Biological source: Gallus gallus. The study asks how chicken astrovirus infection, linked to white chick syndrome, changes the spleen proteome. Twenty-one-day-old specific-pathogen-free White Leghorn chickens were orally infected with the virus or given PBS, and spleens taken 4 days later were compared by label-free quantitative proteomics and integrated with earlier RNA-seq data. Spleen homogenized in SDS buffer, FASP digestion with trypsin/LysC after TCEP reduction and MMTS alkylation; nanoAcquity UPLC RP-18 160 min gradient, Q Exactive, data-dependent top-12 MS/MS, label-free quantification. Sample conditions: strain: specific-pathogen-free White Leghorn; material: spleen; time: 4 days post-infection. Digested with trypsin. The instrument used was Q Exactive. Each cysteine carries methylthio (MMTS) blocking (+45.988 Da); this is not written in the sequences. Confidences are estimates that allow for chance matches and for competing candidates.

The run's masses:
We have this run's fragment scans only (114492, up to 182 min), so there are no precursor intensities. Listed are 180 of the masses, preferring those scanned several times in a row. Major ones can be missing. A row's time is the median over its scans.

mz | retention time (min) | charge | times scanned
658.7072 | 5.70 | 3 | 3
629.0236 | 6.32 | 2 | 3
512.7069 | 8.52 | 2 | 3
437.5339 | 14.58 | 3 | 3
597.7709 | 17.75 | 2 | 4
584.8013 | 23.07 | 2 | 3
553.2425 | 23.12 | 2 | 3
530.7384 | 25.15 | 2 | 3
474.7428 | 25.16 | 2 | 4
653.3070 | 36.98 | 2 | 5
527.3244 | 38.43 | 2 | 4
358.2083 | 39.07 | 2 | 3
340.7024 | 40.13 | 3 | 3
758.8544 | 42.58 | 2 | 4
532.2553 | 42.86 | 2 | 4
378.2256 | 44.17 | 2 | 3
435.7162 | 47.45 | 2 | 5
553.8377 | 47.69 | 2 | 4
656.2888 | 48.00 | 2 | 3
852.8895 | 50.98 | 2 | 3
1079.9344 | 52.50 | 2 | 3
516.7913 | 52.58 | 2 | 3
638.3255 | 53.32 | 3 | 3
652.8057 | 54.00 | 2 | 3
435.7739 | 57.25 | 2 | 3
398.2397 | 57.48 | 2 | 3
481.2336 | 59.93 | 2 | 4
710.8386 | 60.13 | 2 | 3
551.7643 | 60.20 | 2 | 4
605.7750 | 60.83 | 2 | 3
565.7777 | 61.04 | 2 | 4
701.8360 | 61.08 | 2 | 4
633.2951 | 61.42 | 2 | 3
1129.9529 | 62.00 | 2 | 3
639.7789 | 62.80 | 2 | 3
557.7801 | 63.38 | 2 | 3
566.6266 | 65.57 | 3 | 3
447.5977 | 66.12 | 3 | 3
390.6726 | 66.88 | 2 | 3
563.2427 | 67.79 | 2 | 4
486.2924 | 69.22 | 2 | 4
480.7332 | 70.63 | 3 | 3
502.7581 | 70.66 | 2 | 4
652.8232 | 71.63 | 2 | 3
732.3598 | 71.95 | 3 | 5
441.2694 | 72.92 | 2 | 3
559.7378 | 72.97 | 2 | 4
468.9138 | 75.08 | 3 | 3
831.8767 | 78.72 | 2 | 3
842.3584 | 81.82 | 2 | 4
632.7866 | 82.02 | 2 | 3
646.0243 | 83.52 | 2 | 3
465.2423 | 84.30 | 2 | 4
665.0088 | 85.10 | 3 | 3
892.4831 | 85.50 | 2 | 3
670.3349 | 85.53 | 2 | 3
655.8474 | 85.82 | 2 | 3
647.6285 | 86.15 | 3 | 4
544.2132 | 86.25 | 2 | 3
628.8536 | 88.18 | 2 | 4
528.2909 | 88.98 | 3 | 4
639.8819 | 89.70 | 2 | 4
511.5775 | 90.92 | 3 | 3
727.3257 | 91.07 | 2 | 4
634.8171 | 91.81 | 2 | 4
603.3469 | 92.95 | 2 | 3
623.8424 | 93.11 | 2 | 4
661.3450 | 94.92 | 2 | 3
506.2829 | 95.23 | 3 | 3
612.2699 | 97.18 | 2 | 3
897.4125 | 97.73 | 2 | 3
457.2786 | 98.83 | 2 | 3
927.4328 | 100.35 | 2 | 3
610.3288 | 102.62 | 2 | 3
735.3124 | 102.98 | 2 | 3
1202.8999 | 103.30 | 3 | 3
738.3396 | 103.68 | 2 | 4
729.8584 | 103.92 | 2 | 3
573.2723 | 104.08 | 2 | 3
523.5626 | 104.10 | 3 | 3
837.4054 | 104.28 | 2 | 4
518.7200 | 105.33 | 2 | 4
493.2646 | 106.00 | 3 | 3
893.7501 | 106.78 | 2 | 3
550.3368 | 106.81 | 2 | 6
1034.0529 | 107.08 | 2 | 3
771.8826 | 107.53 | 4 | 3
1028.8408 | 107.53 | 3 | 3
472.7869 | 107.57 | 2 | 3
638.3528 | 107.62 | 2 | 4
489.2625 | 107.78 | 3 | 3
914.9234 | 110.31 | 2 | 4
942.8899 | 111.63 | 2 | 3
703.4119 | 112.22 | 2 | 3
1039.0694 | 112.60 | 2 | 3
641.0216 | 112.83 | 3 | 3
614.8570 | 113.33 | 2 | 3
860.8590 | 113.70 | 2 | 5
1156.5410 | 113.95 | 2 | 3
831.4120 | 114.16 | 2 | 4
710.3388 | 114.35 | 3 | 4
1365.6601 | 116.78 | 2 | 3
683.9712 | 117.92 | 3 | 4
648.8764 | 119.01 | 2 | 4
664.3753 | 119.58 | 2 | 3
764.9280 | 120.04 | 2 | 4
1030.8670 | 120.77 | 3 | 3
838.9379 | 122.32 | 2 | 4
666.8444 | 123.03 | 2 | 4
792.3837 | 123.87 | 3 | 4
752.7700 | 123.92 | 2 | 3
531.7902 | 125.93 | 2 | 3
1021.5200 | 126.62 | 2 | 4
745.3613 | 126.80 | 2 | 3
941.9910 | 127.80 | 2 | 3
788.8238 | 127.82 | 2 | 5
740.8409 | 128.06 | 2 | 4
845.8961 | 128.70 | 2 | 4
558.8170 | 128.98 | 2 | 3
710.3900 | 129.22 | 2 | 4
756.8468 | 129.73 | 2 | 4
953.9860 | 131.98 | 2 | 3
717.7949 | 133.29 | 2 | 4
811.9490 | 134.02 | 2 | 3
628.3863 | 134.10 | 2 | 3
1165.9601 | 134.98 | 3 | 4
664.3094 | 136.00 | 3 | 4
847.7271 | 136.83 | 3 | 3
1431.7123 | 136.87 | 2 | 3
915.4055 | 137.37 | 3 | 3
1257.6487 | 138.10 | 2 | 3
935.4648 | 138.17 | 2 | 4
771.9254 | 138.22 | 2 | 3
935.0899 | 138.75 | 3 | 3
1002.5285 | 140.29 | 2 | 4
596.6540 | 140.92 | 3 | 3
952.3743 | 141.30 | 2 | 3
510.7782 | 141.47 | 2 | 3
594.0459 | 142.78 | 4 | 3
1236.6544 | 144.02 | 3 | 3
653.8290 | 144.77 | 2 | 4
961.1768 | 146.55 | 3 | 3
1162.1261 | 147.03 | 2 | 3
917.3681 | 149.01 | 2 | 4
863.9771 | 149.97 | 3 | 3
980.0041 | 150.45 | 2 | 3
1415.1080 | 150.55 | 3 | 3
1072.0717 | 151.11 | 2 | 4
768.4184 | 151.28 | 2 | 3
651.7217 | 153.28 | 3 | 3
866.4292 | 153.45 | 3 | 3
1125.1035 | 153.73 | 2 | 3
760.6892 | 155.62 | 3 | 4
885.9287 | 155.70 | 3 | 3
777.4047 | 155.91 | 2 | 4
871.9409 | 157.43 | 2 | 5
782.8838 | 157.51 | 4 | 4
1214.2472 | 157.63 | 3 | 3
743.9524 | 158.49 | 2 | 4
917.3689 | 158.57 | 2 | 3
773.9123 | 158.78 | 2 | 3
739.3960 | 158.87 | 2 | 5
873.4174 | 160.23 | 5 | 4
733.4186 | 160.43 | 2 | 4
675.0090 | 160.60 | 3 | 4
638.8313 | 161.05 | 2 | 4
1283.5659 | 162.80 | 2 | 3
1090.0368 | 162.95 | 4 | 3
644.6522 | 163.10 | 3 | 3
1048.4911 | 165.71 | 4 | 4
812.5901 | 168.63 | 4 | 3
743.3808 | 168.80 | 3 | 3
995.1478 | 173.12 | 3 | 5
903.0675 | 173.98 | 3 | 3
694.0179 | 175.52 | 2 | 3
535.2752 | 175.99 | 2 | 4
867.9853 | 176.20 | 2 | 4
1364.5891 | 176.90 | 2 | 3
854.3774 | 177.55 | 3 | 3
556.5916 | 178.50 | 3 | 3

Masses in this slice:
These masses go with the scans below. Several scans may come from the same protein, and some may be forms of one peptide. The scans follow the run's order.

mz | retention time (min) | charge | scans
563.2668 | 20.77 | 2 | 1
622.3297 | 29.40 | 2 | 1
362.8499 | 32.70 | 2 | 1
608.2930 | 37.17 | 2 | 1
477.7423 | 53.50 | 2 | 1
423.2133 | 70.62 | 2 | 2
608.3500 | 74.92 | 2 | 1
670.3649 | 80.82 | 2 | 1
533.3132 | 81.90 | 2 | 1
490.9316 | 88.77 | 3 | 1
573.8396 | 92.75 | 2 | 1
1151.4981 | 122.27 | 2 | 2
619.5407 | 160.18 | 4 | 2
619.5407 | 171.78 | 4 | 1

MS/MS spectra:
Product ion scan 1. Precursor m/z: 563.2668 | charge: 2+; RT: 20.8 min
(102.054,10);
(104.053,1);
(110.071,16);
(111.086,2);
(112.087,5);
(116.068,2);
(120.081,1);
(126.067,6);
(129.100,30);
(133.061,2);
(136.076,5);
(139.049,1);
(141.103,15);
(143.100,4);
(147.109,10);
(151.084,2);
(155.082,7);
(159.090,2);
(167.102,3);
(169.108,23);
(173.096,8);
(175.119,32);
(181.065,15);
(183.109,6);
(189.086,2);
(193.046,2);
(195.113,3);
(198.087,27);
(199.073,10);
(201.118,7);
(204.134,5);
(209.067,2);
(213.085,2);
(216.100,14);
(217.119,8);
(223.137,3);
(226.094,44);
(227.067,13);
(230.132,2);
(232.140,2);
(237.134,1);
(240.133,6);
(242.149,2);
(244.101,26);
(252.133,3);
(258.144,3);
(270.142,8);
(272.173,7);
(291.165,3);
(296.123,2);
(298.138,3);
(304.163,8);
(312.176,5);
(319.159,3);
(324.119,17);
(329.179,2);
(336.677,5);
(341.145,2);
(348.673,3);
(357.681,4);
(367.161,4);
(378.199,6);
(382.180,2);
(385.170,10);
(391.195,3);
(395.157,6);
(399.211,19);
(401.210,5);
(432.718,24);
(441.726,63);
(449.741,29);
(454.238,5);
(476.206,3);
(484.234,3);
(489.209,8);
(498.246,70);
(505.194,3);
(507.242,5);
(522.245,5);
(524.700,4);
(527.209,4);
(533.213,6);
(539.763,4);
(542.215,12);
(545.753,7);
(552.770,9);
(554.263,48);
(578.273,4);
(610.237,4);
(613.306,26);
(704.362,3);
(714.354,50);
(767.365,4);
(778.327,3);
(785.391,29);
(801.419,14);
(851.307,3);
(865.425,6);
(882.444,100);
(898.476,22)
Sequence: QDPATDVSHR
ID confidence: very strong
Source protein: protein-glutamine gamma-glutamyltransferase (TGM3, A0A1D5NXS5)
Peak identities: y8 at 882.44 | y8^2+ at 441.73 | y6 at 714.35 | parent-H2O^2+ at 554.26 | y1 at 175.12 | y7 at 785.39 | y5 at 613.31 | y8-H2O^2+ at 432.72 | y3 at 399.21 | b3-NH3 at 324.12 | imm H at 110.07 | a2 at 216.10 | b2-NH3 at 227.07 | int(DPAT) at 385.17 | y8-NH3 at 865.43 | b4-NH3 at 395.16 | imm R-NH3 at 112.09 | y2 at 312.18 | y6^2+ at 357.68 | y6-H2O^2+ at 348.67 | int(DP) at 213.09 | b3 at 341.15 | y3-NH3 at 382.18

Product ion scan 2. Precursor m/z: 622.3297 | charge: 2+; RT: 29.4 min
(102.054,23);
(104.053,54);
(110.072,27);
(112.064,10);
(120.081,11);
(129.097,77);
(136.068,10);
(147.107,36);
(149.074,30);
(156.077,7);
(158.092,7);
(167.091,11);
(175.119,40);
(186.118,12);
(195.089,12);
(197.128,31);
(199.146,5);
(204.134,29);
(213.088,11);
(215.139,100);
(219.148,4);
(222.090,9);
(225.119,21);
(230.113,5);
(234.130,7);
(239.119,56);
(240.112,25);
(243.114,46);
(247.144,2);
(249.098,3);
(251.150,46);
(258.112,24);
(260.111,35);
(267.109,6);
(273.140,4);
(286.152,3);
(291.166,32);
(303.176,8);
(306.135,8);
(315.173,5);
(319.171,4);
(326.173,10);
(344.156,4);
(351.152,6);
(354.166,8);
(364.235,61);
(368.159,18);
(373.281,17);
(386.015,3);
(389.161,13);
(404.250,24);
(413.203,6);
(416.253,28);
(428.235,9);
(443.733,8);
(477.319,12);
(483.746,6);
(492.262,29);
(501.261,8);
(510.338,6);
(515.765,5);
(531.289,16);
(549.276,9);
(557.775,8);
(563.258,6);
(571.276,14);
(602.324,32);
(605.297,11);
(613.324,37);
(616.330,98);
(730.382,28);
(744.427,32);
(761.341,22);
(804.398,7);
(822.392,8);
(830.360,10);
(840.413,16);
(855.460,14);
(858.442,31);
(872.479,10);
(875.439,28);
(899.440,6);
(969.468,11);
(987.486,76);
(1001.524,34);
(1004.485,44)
Sequence: EIEQKPDISGK
ID confidence: very strong
Source protein: protein-glutamine gamma-glutamyltransferase (TGM3, A0A1D5NXS5)
Peak identities: a2 at 215.14 | y6 at 616.33 | parent-H2O^2+ at 613.32 | y9 at 1001.52 | y3 at 291.17 | y7 at 744.43 | y2 at 204.13 | y9-H2O^2+ at 492.26 | y4 at 404.25 | a1 at 102.05 | b7 at 840.41 | y8-NH3 at 855.46 | int(PDI) at 326.17 | y8 at 872.48 | b10^2+ at 549.28 | y8-NH3^2+ at 428.24 | b3-H2O at 354.17 | y9^2+ at 501.26 | b7-H2O at 822.39 | int(PDIS) at 413.20

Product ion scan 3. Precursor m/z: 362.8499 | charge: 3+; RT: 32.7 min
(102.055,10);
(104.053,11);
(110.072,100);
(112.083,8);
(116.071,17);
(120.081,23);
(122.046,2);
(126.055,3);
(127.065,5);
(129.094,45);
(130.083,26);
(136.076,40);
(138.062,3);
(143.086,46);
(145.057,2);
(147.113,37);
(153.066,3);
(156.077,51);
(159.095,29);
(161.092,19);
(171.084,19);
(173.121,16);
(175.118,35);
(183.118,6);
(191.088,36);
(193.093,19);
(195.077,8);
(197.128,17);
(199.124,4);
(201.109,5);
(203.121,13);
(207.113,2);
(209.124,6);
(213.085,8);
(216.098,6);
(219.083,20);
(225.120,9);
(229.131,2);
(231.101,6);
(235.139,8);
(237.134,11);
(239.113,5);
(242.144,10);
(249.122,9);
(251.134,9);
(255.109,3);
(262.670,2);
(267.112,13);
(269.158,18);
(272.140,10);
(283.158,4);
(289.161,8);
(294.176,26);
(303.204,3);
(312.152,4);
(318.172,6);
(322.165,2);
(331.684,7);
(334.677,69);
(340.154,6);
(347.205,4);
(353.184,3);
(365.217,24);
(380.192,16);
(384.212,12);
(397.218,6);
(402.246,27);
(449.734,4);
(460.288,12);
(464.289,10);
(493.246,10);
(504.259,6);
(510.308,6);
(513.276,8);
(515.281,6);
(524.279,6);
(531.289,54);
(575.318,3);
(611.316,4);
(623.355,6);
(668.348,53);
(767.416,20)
Sequence: TSMVHELNR
ID confidence: very strong
Source protein: SEC61 translocon subunit alpha 1 (SEC61A1, A0A8V1A1N9)
Peak identities: imm H at 110.07 | y5^2+ at 334.68 | y4 at 531.29 | y5 at 668.35 | y1 at 175.12 | y3 at 402.25 | y6 at 767.42 | a2 at 161.09 | int(HEL) at 380.19 | y6^2+ at 384.21 | imm M at 104.05 | imm E at 102.06 | y8^2+ at 493.25 | y2 at 289.16 | y4-H2O at 513.28 | y7^2+ at 449.73

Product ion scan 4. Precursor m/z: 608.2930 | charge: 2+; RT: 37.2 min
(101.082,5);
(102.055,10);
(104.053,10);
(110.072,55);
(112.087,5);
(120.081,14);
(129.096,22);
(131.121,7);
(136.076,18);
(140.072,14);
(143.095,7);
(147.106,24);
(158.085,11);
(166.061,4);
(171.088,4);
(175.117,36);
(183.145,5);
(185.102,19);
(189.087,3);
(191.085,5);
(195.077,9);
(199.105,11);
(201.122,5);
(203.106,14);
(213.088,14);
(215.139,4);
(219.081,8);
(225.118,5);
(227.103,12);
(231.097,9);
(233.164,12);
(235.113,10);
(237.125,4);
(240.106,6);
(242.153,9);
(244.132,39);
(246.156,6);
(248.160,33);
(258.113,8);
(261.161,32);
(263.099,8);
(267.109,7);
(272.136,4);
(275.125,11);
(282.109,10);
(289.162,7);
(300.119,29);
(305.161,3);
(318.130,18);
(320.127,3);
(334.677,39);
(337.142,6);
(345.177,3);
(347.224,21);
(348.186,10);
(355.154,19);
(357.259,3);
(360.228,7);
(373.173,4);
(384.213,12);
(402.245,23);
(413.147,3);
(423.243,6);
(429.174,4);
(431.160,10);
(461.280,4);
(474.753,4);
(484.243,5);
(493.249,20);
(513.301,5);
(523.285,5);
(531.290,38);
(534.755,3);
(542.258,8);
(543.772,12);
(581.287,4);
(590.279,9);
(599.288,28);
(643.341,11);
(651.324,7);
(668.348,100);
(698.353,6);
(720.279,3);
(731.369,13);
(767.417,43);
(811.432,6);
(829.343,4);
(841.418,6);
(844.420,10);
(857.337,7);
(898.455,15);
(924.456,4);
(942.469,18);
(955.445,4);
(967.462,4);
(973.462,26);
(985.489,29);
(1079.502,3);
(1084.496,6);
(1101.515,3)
Against scan 3, this peptide measures about 129.04 Da heavier. Shared peaks include scan 3's y2, y3, y4, y5, y5^2+, y6, y6^2+ and y8^2+.
Sequence: ETSMVHELNR
ID confidence: very strong
Source protein: SEC61 translocon subunit alpha 1 (SEC61A1, A0A8V1A1N9)
Peak identities: y5 at 668.35 | imm H at 110.07 | y6 at 767.42 | y5^2+ at 334.68 | y4 at 531.29 | y1 at 175.12 | y8 at 985.49 | b3-H2O at 300.12 | parent-H2O^2+ at 599.29 | y3 at 402.25 | y8^2+ at 493.25 | b3 at 318.13 | y7 at 898.46 | b2-H2O at 213.09 | a2 at 203.11 | y9^2+ at 543.77 | y6^2+ at 384.21 | b4-H2O at 431.16 | imm M at 104.05 | a1 at 102.06 | b2 at 231.10 | int(SM) at 219.08 | int(HE) at 267.11 | y5-NH3 at 651.32 | y2 at 289.16 | imm R-NH3 at 112.09 | int(SM-CO) at 191.09 | y8-H2O^2+ at 484.24 | y2-NH3 at 272.14 | int(TS) at 189.09 | int(TSM) at 320.13
Looks chimeric with: IQENSPELER (2+), giving y5 at 643.34 | y7 at 844.42 | y8 at 973.46 | y9 at 1101.52

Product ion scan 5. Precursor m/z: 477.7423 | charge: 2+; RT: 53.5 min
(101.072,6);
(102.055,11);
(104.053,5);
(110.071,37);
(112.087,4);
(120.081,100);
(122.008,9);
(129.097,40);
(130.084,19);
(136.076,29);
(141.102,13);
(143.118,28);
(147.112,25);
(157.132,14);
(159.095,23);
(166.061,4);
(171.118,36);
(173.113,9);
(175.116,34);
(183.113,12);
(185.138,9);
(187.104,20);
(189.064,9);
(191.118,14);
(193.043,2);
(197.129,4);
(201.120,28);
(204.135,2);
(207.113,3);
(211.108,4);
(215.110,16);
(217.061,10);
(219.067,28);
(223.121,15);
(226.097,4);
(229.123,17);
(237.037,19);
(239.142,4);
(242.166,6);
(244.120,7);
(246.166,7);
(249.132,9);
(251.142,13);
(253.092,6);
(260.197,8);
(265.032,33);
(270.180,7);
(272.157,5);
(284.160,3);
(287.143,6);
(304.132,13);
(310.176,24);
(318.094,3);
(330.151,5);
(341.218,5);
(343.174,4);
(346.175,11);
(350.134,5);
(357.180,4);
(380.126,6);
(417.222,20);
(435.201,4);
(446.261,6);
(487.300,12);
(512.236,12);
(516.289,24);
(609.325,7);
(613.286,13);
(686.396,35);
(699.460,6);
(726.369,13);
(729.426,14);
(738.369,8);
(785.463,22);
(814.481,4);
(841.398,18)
Sequence: IDITSDYK
ID confidence: very strong
Source protein: protein-glutamine gamma-glutamyltransferase (TGM3, A0A1D5NXS5)
Peak identities: imm Y at 136.08 | y1 at 147.11 | y2 at 310.18 | y1-NH3 at 130.08 | y7 at 841.40 | y6 at 726.37 | y5 at 613.29 | y4 at 512.24 | b2-H2O at 211.11

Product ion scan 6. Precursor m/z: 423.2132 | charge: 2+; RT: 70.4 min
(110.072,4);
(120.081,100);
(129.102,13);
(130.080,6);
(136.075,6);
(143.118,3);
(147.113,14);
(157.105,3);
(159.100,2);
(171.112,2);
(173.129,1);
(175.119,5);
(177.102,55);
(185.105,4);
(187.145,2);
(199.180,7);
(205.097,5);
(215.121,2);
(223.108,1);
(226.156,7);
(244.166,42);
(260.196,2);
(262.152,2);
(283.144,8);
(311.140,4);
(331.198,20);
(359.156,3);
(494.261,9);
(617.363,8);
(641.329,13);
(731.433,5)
Sequence: GFFYSPK
ID confidence: very strong
Source protein: Insulin (INS, P67970)
Peak identities: imm F at 120.08 | a2 at 177.10 | y2 at 244.17 | y3 at 331.20 | y1 at 147.11 | y1-H2O at 129.10 | y5 at 641.33 | y4 at 494.26 | int(FY-CO) at 283.14 | y2-H2O at 226.16 | imm Y at 136.08 | b2 at 205.10 | int(FY) at 311.14

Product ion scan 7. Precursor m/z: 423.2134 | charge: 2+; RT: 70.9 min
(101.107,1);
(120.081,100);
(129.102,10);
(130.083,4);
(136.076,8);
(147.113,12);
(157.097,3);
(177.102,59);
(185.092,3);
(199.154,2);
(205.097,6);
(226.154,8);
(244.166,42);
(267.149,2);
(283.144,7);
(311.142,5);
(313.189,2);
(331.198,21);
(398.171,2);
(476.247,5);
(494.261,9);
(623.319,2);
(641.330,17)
Same precursor as scan 6. The peaks in common include scan 6's b2, y1, y2, y3, y4 and y5.
Sequence: GFFYSPK
ID confidence: very strong
Source protein: Insulin (INS, P67970)
Peak identities: imm F at 120.08 | a2 at 177.10 | y2 at 244.17 | y3 at 331.20 | y5 at 641.33 | y1 at 147.11 | y1-H2O at 129.10 | y4 at 494.26 | y2-H2O at 226.15 | imm Y at 136.08 | int(FY-CO) at 283.14 | b2 at 205.10 | int(FY) at 311.14 | y4-H2O at 476.25 | int(SP-CO) at 157.10 | int(SP) at 185.09 | y3-H2O at 313.19 | y5-H2O at 623.32 | int(FYS) at 398.17 | imm K at 101.11

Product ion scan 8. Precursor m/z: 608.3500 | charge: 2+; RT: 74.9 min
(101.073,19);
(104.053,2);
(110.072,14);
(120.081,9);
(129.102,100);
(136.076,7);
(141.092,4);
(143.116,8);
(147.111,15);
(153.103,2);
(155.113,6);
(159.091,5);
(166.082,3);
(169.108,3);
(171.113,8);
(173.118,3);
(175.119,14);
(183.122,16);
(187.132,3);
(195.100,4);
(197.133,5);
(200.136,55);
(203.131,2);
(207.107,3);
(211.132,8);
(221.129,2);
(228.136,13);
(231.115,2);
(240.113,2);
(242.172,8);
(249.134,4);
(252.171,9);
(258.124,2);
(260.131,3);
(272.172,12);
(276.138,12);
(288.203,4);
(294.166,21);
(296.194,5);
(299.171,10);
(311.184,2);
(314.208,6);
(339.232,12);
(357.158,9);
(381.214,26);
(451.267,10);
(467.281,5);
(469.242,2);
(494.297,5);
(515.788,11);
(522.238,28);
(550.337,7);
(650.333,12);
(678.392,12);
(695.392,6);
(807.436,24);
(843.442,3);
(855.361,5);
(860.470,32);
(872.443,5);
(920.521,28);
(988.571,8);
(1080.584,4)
Sequence: unknown

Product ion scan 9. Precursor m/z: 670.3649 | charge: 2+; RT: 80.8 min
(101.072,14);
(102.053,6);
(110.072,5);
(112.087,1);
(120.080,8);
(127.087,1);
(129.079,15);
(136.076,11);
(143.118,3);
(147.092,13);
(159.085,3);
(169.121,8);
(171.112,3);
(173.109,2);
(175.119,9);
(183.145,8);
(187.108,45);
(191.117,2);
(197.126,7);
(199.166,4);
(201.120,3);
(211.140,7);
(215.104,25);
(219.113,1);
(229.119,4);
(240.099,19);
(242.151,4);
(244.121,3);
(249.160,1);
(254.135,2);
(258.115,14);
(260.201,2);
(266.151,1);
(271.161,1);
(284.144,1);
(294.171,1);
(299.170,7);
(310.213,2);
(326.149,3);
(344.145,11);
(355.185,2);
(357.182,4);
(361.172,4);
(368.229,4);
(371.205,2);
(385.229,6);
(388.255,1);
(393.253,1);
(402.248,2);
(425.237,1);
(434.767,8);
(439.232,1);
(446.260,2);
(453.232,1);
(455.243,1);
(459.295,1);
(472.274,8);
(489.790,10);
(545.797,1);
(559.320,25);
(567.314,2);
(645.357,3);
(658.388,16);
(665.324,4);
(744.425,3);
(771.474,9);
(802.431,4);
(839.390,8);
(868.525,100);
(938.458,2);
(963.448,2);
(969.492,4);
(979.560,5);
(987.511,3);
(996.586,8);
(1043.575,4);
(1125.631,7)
Sequence: DVEQPLVSSPLR
ID confidence: very strong
Source protein: Insulin (INS, P67970)
Peak identities: y8 at 868.53 | a2 at 187.11 | b2 at 215.10 | y5 at 559.32 | y6 at 658.39 | imm Q at 101.07 | b3 at 344.15 | y9-H2O^2+ at 489.79 | y1 at 175.12 | y7 at 771.47 | y9 at 996.59 | y8^2+ at 434.77 | y10 at 1125.63 | y9-NH3 at 979.56 | y3-NH3 at 368.23 | int(VE) at 229.12 | int(PLV) at 310.21 | imm R-NH3 at 112.09

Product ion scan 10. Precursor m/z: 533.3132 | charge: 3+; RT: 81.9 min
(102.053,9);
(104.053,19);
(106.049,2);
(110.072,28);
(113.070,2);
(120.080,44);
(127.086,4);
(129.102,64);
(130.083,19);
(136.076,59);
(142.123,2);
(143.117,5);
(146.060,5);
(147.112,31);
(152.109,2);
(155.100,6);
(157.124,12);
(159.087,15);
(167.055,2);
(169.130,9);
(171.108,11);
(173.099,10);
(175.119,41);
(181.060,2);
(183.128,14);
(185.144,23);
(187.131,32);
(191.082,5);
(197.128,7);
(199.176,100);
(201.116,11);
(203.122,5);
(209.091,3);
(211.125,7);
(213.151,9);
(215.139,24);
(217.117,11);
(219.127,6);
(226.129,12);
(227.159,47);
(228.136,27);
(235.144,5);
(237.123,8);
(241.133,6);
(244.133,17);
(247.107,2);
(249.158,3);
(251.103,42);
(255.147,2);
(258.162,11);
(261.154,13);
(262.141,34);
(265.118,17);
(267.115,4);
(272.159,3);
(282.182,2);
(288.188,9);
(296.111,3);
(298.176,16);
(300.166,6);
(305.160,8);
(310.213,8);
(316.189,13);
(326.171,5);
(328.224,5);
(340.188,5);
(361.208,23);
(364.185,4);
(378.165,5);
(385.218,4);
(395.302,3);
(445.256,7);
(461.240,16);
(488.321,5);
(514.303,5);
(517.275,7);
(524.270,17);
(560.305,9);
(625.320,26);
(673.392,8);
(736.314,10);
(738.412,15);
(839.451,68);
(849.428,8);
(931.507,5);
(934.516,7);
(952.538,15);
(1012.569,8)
Sequence: none found
Several fragments fit a peptide of similar m/z: ILTLTYVDK (2+), giving y1 at 147.11 | y2 at 262.14 | b3 at 328.22 | y3 at 361.21 | y4 at 524.27 | y5 at 625.32 | y7 at 839.45 | y8 at 952.54

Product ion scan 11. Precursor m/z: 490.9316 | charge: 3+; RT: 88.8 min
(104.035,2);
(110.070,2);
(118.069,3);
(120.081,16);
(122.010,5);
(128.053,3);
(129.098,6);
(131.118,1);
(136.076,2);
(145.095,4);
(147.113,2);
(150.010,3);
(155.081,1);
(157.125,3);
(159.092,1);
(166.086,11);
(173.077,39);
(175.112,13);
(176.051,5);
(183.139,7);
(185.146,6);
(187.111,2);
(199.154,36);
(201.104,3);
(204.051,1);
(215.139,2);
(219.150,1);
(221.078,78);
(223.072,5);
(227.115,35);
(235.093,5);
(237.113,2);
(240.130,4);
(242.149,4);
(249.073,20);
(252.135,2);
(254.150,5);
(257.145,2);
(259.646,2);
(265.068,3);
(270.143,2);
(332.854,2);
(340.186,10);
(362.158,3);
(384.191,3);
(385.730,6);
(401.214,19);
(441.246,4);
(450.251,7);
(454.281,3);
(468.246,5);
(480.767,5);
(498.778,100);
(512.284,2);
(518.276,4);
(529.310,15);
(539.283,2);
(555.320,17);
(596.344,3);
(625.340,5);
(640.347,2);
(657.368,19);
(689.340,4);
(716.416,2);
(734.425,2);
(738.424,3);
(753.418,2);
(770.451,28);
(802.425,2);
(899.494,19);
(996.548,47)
Sequence: CVILPEIQKPER
ID confidence: very strong
Source protein: SEC61 translocon subunit alpha 1 (SEC61A1, A0A8V1A1N9)
Peak identities: y8^2+ at 498.78 | a2 at 221.08 | y8 at 996.55 | y6 at 770.45 | b2 at 249.07 | y5 at 657.37 | y3 at 401.21 | y7 at 899.49 | y9^2+ at 555.32 | y4 at 529.31 | int(LPE) at 340.19 | y7^2+ at 450.25 | y6^2+ at 385.73 | int(PEIQ) at 468.25 | a1 at 122.01 | y7-H2O^2+ at 441.25 | int(IQ) at 242.15 | y3-NH3 at 384.19 | int(PEIQK) at 596.34 | b3 at 362.16 | y5-NH3 at 640.35 | y4-NH3 at 512.28

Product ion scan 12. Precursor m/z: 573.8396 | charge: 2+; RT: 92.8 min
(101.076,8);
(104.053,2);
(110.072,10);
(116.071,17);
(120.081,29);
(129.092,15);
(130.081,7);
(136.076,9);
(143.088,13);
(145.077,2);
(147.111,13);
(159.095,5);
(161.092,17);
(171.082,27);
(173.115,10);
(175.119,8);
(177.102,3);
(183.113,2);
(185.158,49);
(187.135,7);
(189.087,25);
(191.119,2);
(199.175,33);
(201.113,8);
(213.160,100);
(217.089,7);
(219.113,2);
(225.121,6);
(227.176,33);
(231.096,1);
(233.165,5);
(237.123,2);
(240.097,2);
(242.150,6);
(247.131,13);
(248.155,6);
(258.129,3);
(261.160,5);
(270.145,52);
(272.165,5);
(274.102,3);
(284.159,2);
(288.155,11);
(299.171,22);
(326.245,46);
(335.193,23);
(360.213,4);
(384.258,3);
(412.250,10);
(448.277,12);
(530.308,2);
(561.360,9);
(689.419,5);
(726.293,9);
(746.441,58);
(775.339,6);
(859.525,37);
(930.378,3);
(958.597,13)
Sequence: STVIGQLISTK
ID confidence: very strong
Source protein: protein-glutamine gamma-glutamyltransferase (TGM3, A0A1D5NXS5)
Peak identities: y7 at 746.44 | b3-H2O at 270.15 | y8 at 859.53 | b2 at 189.09 | y3 at 335.19 | int(IGQ) at 299.17 | a2 at 161.09 | y9 at 958.60 | y1 at 147.11 | y4 at 448.28 | b3 at 288.16 | y5 at 561.36 | y6 at 689.42

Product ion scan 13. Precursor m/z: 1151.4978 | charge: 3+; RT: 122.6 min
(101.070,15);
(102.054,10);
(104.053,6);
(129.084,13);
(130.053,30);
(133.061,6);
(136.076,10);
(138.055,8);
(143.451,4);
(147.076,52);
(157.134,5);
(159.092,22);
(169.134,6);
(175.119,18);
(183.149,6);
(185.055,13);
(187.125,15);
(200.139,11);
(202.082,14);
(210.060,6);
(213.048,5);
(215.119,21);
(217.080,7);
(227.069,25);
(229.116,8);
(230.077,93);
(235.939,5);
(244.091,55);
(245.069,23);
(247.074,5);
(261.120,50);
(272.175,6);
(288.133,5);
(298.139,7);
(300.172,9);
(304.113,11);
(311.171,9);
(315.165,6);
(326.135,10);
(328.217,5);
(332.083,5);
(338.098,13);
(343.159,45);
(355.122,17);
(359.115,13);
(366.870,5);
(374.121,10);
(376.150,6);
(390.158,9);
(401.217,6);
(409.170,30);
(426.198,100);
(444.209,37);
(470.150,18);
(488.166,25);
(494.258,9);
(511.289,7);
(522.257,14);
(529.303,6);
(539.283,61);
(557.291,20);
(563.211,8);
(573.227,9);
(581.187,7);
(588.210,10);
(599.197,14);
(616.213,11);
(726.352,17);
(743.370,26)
Sequence: no peptide assigned

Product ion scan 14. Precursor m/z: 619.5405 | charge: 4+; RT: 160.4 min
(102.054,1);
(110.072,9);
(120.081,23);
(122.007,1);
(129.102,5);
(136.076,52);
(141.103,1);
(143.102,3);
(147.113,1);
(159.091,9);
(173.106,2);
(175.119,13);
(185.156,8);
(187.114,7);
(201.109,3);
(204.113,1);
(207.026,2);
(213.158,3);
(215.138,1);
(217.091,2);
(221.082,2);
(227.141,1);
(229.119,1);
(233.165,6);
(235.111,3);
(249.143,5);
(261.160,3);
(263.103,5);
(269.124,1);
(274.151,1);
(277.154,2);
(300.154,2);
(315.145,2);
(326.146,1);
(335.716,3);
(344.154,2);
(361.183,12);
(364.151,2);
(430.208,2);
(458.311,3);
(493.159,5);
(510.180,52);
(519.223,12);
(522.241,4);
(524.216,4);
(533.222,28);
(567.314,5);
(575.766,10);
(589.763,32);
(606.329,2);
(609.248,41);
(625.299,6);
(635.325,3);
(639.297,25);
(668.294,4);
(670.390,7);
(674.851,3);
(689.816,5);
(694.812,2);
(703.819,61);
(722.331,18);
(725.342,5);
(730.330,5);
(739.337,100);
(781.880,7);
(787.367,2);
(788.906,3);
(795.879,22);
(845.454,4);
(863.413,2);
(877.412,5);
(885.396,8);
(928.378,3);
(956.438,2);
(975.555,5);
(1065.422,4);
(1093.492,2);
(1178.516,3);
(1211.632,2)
Sequence: AANQHLCGSHLVEALYLVCGER
ID confidence: very strong
Source protein: Insulin (INS, P67970)
Peak identities: b14^2+ at 739.34 | b13^2+ at 703.82 | y4 at 510.18 | imm Y at 136.08 | y5 at 609.25 | b11^2+ at 589.76 | b10^2+ at 533.22 | b12^2+ at 639.30 | b15^2+ at 795.88 | y6 at 722.33 | y1 at 175.12 | y3 at 361.18 | imm H at 110.07 | y7 at 885.40 | b14-H2O^2+ at 730.33 | b16^2+ at 877.41 | b10-H2O^2+ at 524.22 | b5 at 522.24 | b6 at 635.33 | int(LV) at 213.16 | b9 at 928.38 | b11 at 1178.52 | b13-H2O^2+ at 694.81 | y3-NH3 at 344.15 | int(VEA) at 300.15 | int(LY) at 277.15 | int(CG) at 207.03 | b15-NH3^2+ at 787.37 | int(VE) at 229.12 | imm E at 102.05

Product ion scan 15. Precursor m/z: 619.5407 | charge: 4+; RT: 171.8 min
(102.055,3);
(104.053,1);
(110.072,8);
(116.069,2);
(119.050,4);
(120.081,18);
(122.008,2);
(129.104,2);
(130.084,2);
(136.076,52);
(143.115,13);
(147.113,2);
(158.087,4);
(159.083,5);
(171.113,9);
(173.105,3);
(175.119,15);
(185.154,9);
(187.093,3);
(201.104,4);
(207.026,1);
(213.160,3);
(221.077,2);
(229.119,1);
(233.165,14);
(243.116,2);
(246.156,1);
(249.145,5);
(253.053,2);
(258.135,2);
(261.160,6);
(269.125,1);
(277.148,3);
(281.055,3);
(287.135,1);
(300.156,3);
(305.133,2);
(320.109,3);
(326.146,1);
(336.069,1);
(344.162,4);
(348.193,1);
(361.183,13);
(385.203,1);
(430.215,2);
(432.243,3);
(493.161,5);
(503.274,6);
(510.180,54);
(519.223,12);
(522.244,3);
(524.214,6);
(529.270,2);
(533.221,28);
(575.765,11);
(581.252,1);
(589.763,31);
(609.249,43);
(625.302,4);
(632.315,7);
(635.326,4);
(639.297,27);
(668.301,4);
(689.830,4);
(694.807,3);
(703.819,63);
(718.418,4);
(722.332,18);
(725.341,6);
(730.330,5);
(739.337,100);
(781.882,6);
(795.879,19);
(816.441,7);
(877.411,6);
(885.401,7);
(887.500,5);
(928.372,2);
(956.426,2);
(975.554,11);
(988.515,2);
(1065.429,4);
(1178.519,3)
The same precursor as scan 14, but 11 min later. Shared peaks include that scan's b15^2+, b16^2+, y1, y3, y4, y5, y6 and y7.
Sequence: AANQHLCGSHLVEALYLVCGER
ID confidence: very strong
Source protein: Insulin (INS, P67970)
Peak identities: b14^2+ at 739.34 | b13^2+ at 703.82 | y4 at 510.18 | imm Y at 136.08 | y5 at 609.25 | b11^2+ at 589.76 | b10^2+ at 533.22 | b12^2+ at 639.30 | b15^2+ at 795.88 | y6 at 722.33 | y1 at 175.12 | y3 at 361.18 | imm H at 110.07 | y7 at 885.40 | b10-H2O^2+ at 524.21 | b16^2+ at 877.41 | b14-H2O^2+ at 730.33 | b6 at 635.33 | b10 at 1065.43 | b13-H2O^2+ at 694.81 | int(LV) at 213.16 | b11 at 1178.52 | b5 at 522.24 | int(LCG) at 320.11 | int(VEA) at 300.16 | imm E at 102.06 | b9 at 928.37 | int(ALY) at 348.19 | int(CGE) at 336.07 | int(CG) at 207.03 | int(VE) at 229.12 | b11-NH3^2+ at 581.25 | y2-NH3 at 287.14

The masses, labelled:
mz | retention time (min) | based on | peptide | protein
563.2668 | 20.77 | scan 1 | QDPATDVSHR | TGM3
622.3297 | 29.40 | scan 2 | EIEQKPDISGK | TGM3
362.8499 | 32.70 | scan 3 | TSMVHELNR | SEC61A1
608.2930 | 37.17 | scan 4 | ETSMVHELNR | SEC61A1
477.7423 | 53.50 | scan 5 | IDITSDYK | TGM3
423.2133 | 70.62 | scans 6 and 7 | GFFYSPK | INS
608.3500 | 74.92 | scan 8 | no label | -
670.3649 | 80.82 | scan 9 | DVEQPLVSSPLR | INS
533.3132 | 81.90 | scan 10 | no label | -
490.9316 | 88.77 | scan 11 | CVILPEIQKPER | SEC61A1
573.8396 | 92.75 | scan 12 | STVIGQLISTK | TGM3
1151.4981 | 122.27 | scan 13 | no label | -
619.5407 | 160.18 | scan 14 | AANQHLCGSHLVEALYLVCGER | INS
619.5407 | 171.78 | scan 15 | AANQHLCGSHLVEALYLVCGER | INS

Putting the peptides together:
- Scans 1, 2, 5 and 12: 4 peptides of protein-glutamine gamma-glutamyltransferase (TGM3, A0A1D5NXS5). These scans cover residues 201-210, 416-426, 434-441 and 475-485 of its 692 residues.
- Scans 3, 4 and 11: 3 peptides of SEC61 translocon subunit alpha 1 (SEC61A1, A0A8V1A1N9). These scans cover residues 13-24 and 394-403 of its 464 residues.
- Scans 6, 7, 9, 14 and 15: 3 peptides of Insulin (INS, P67970). These scans cover residues 25-53 and 57-68 of its 107 residues.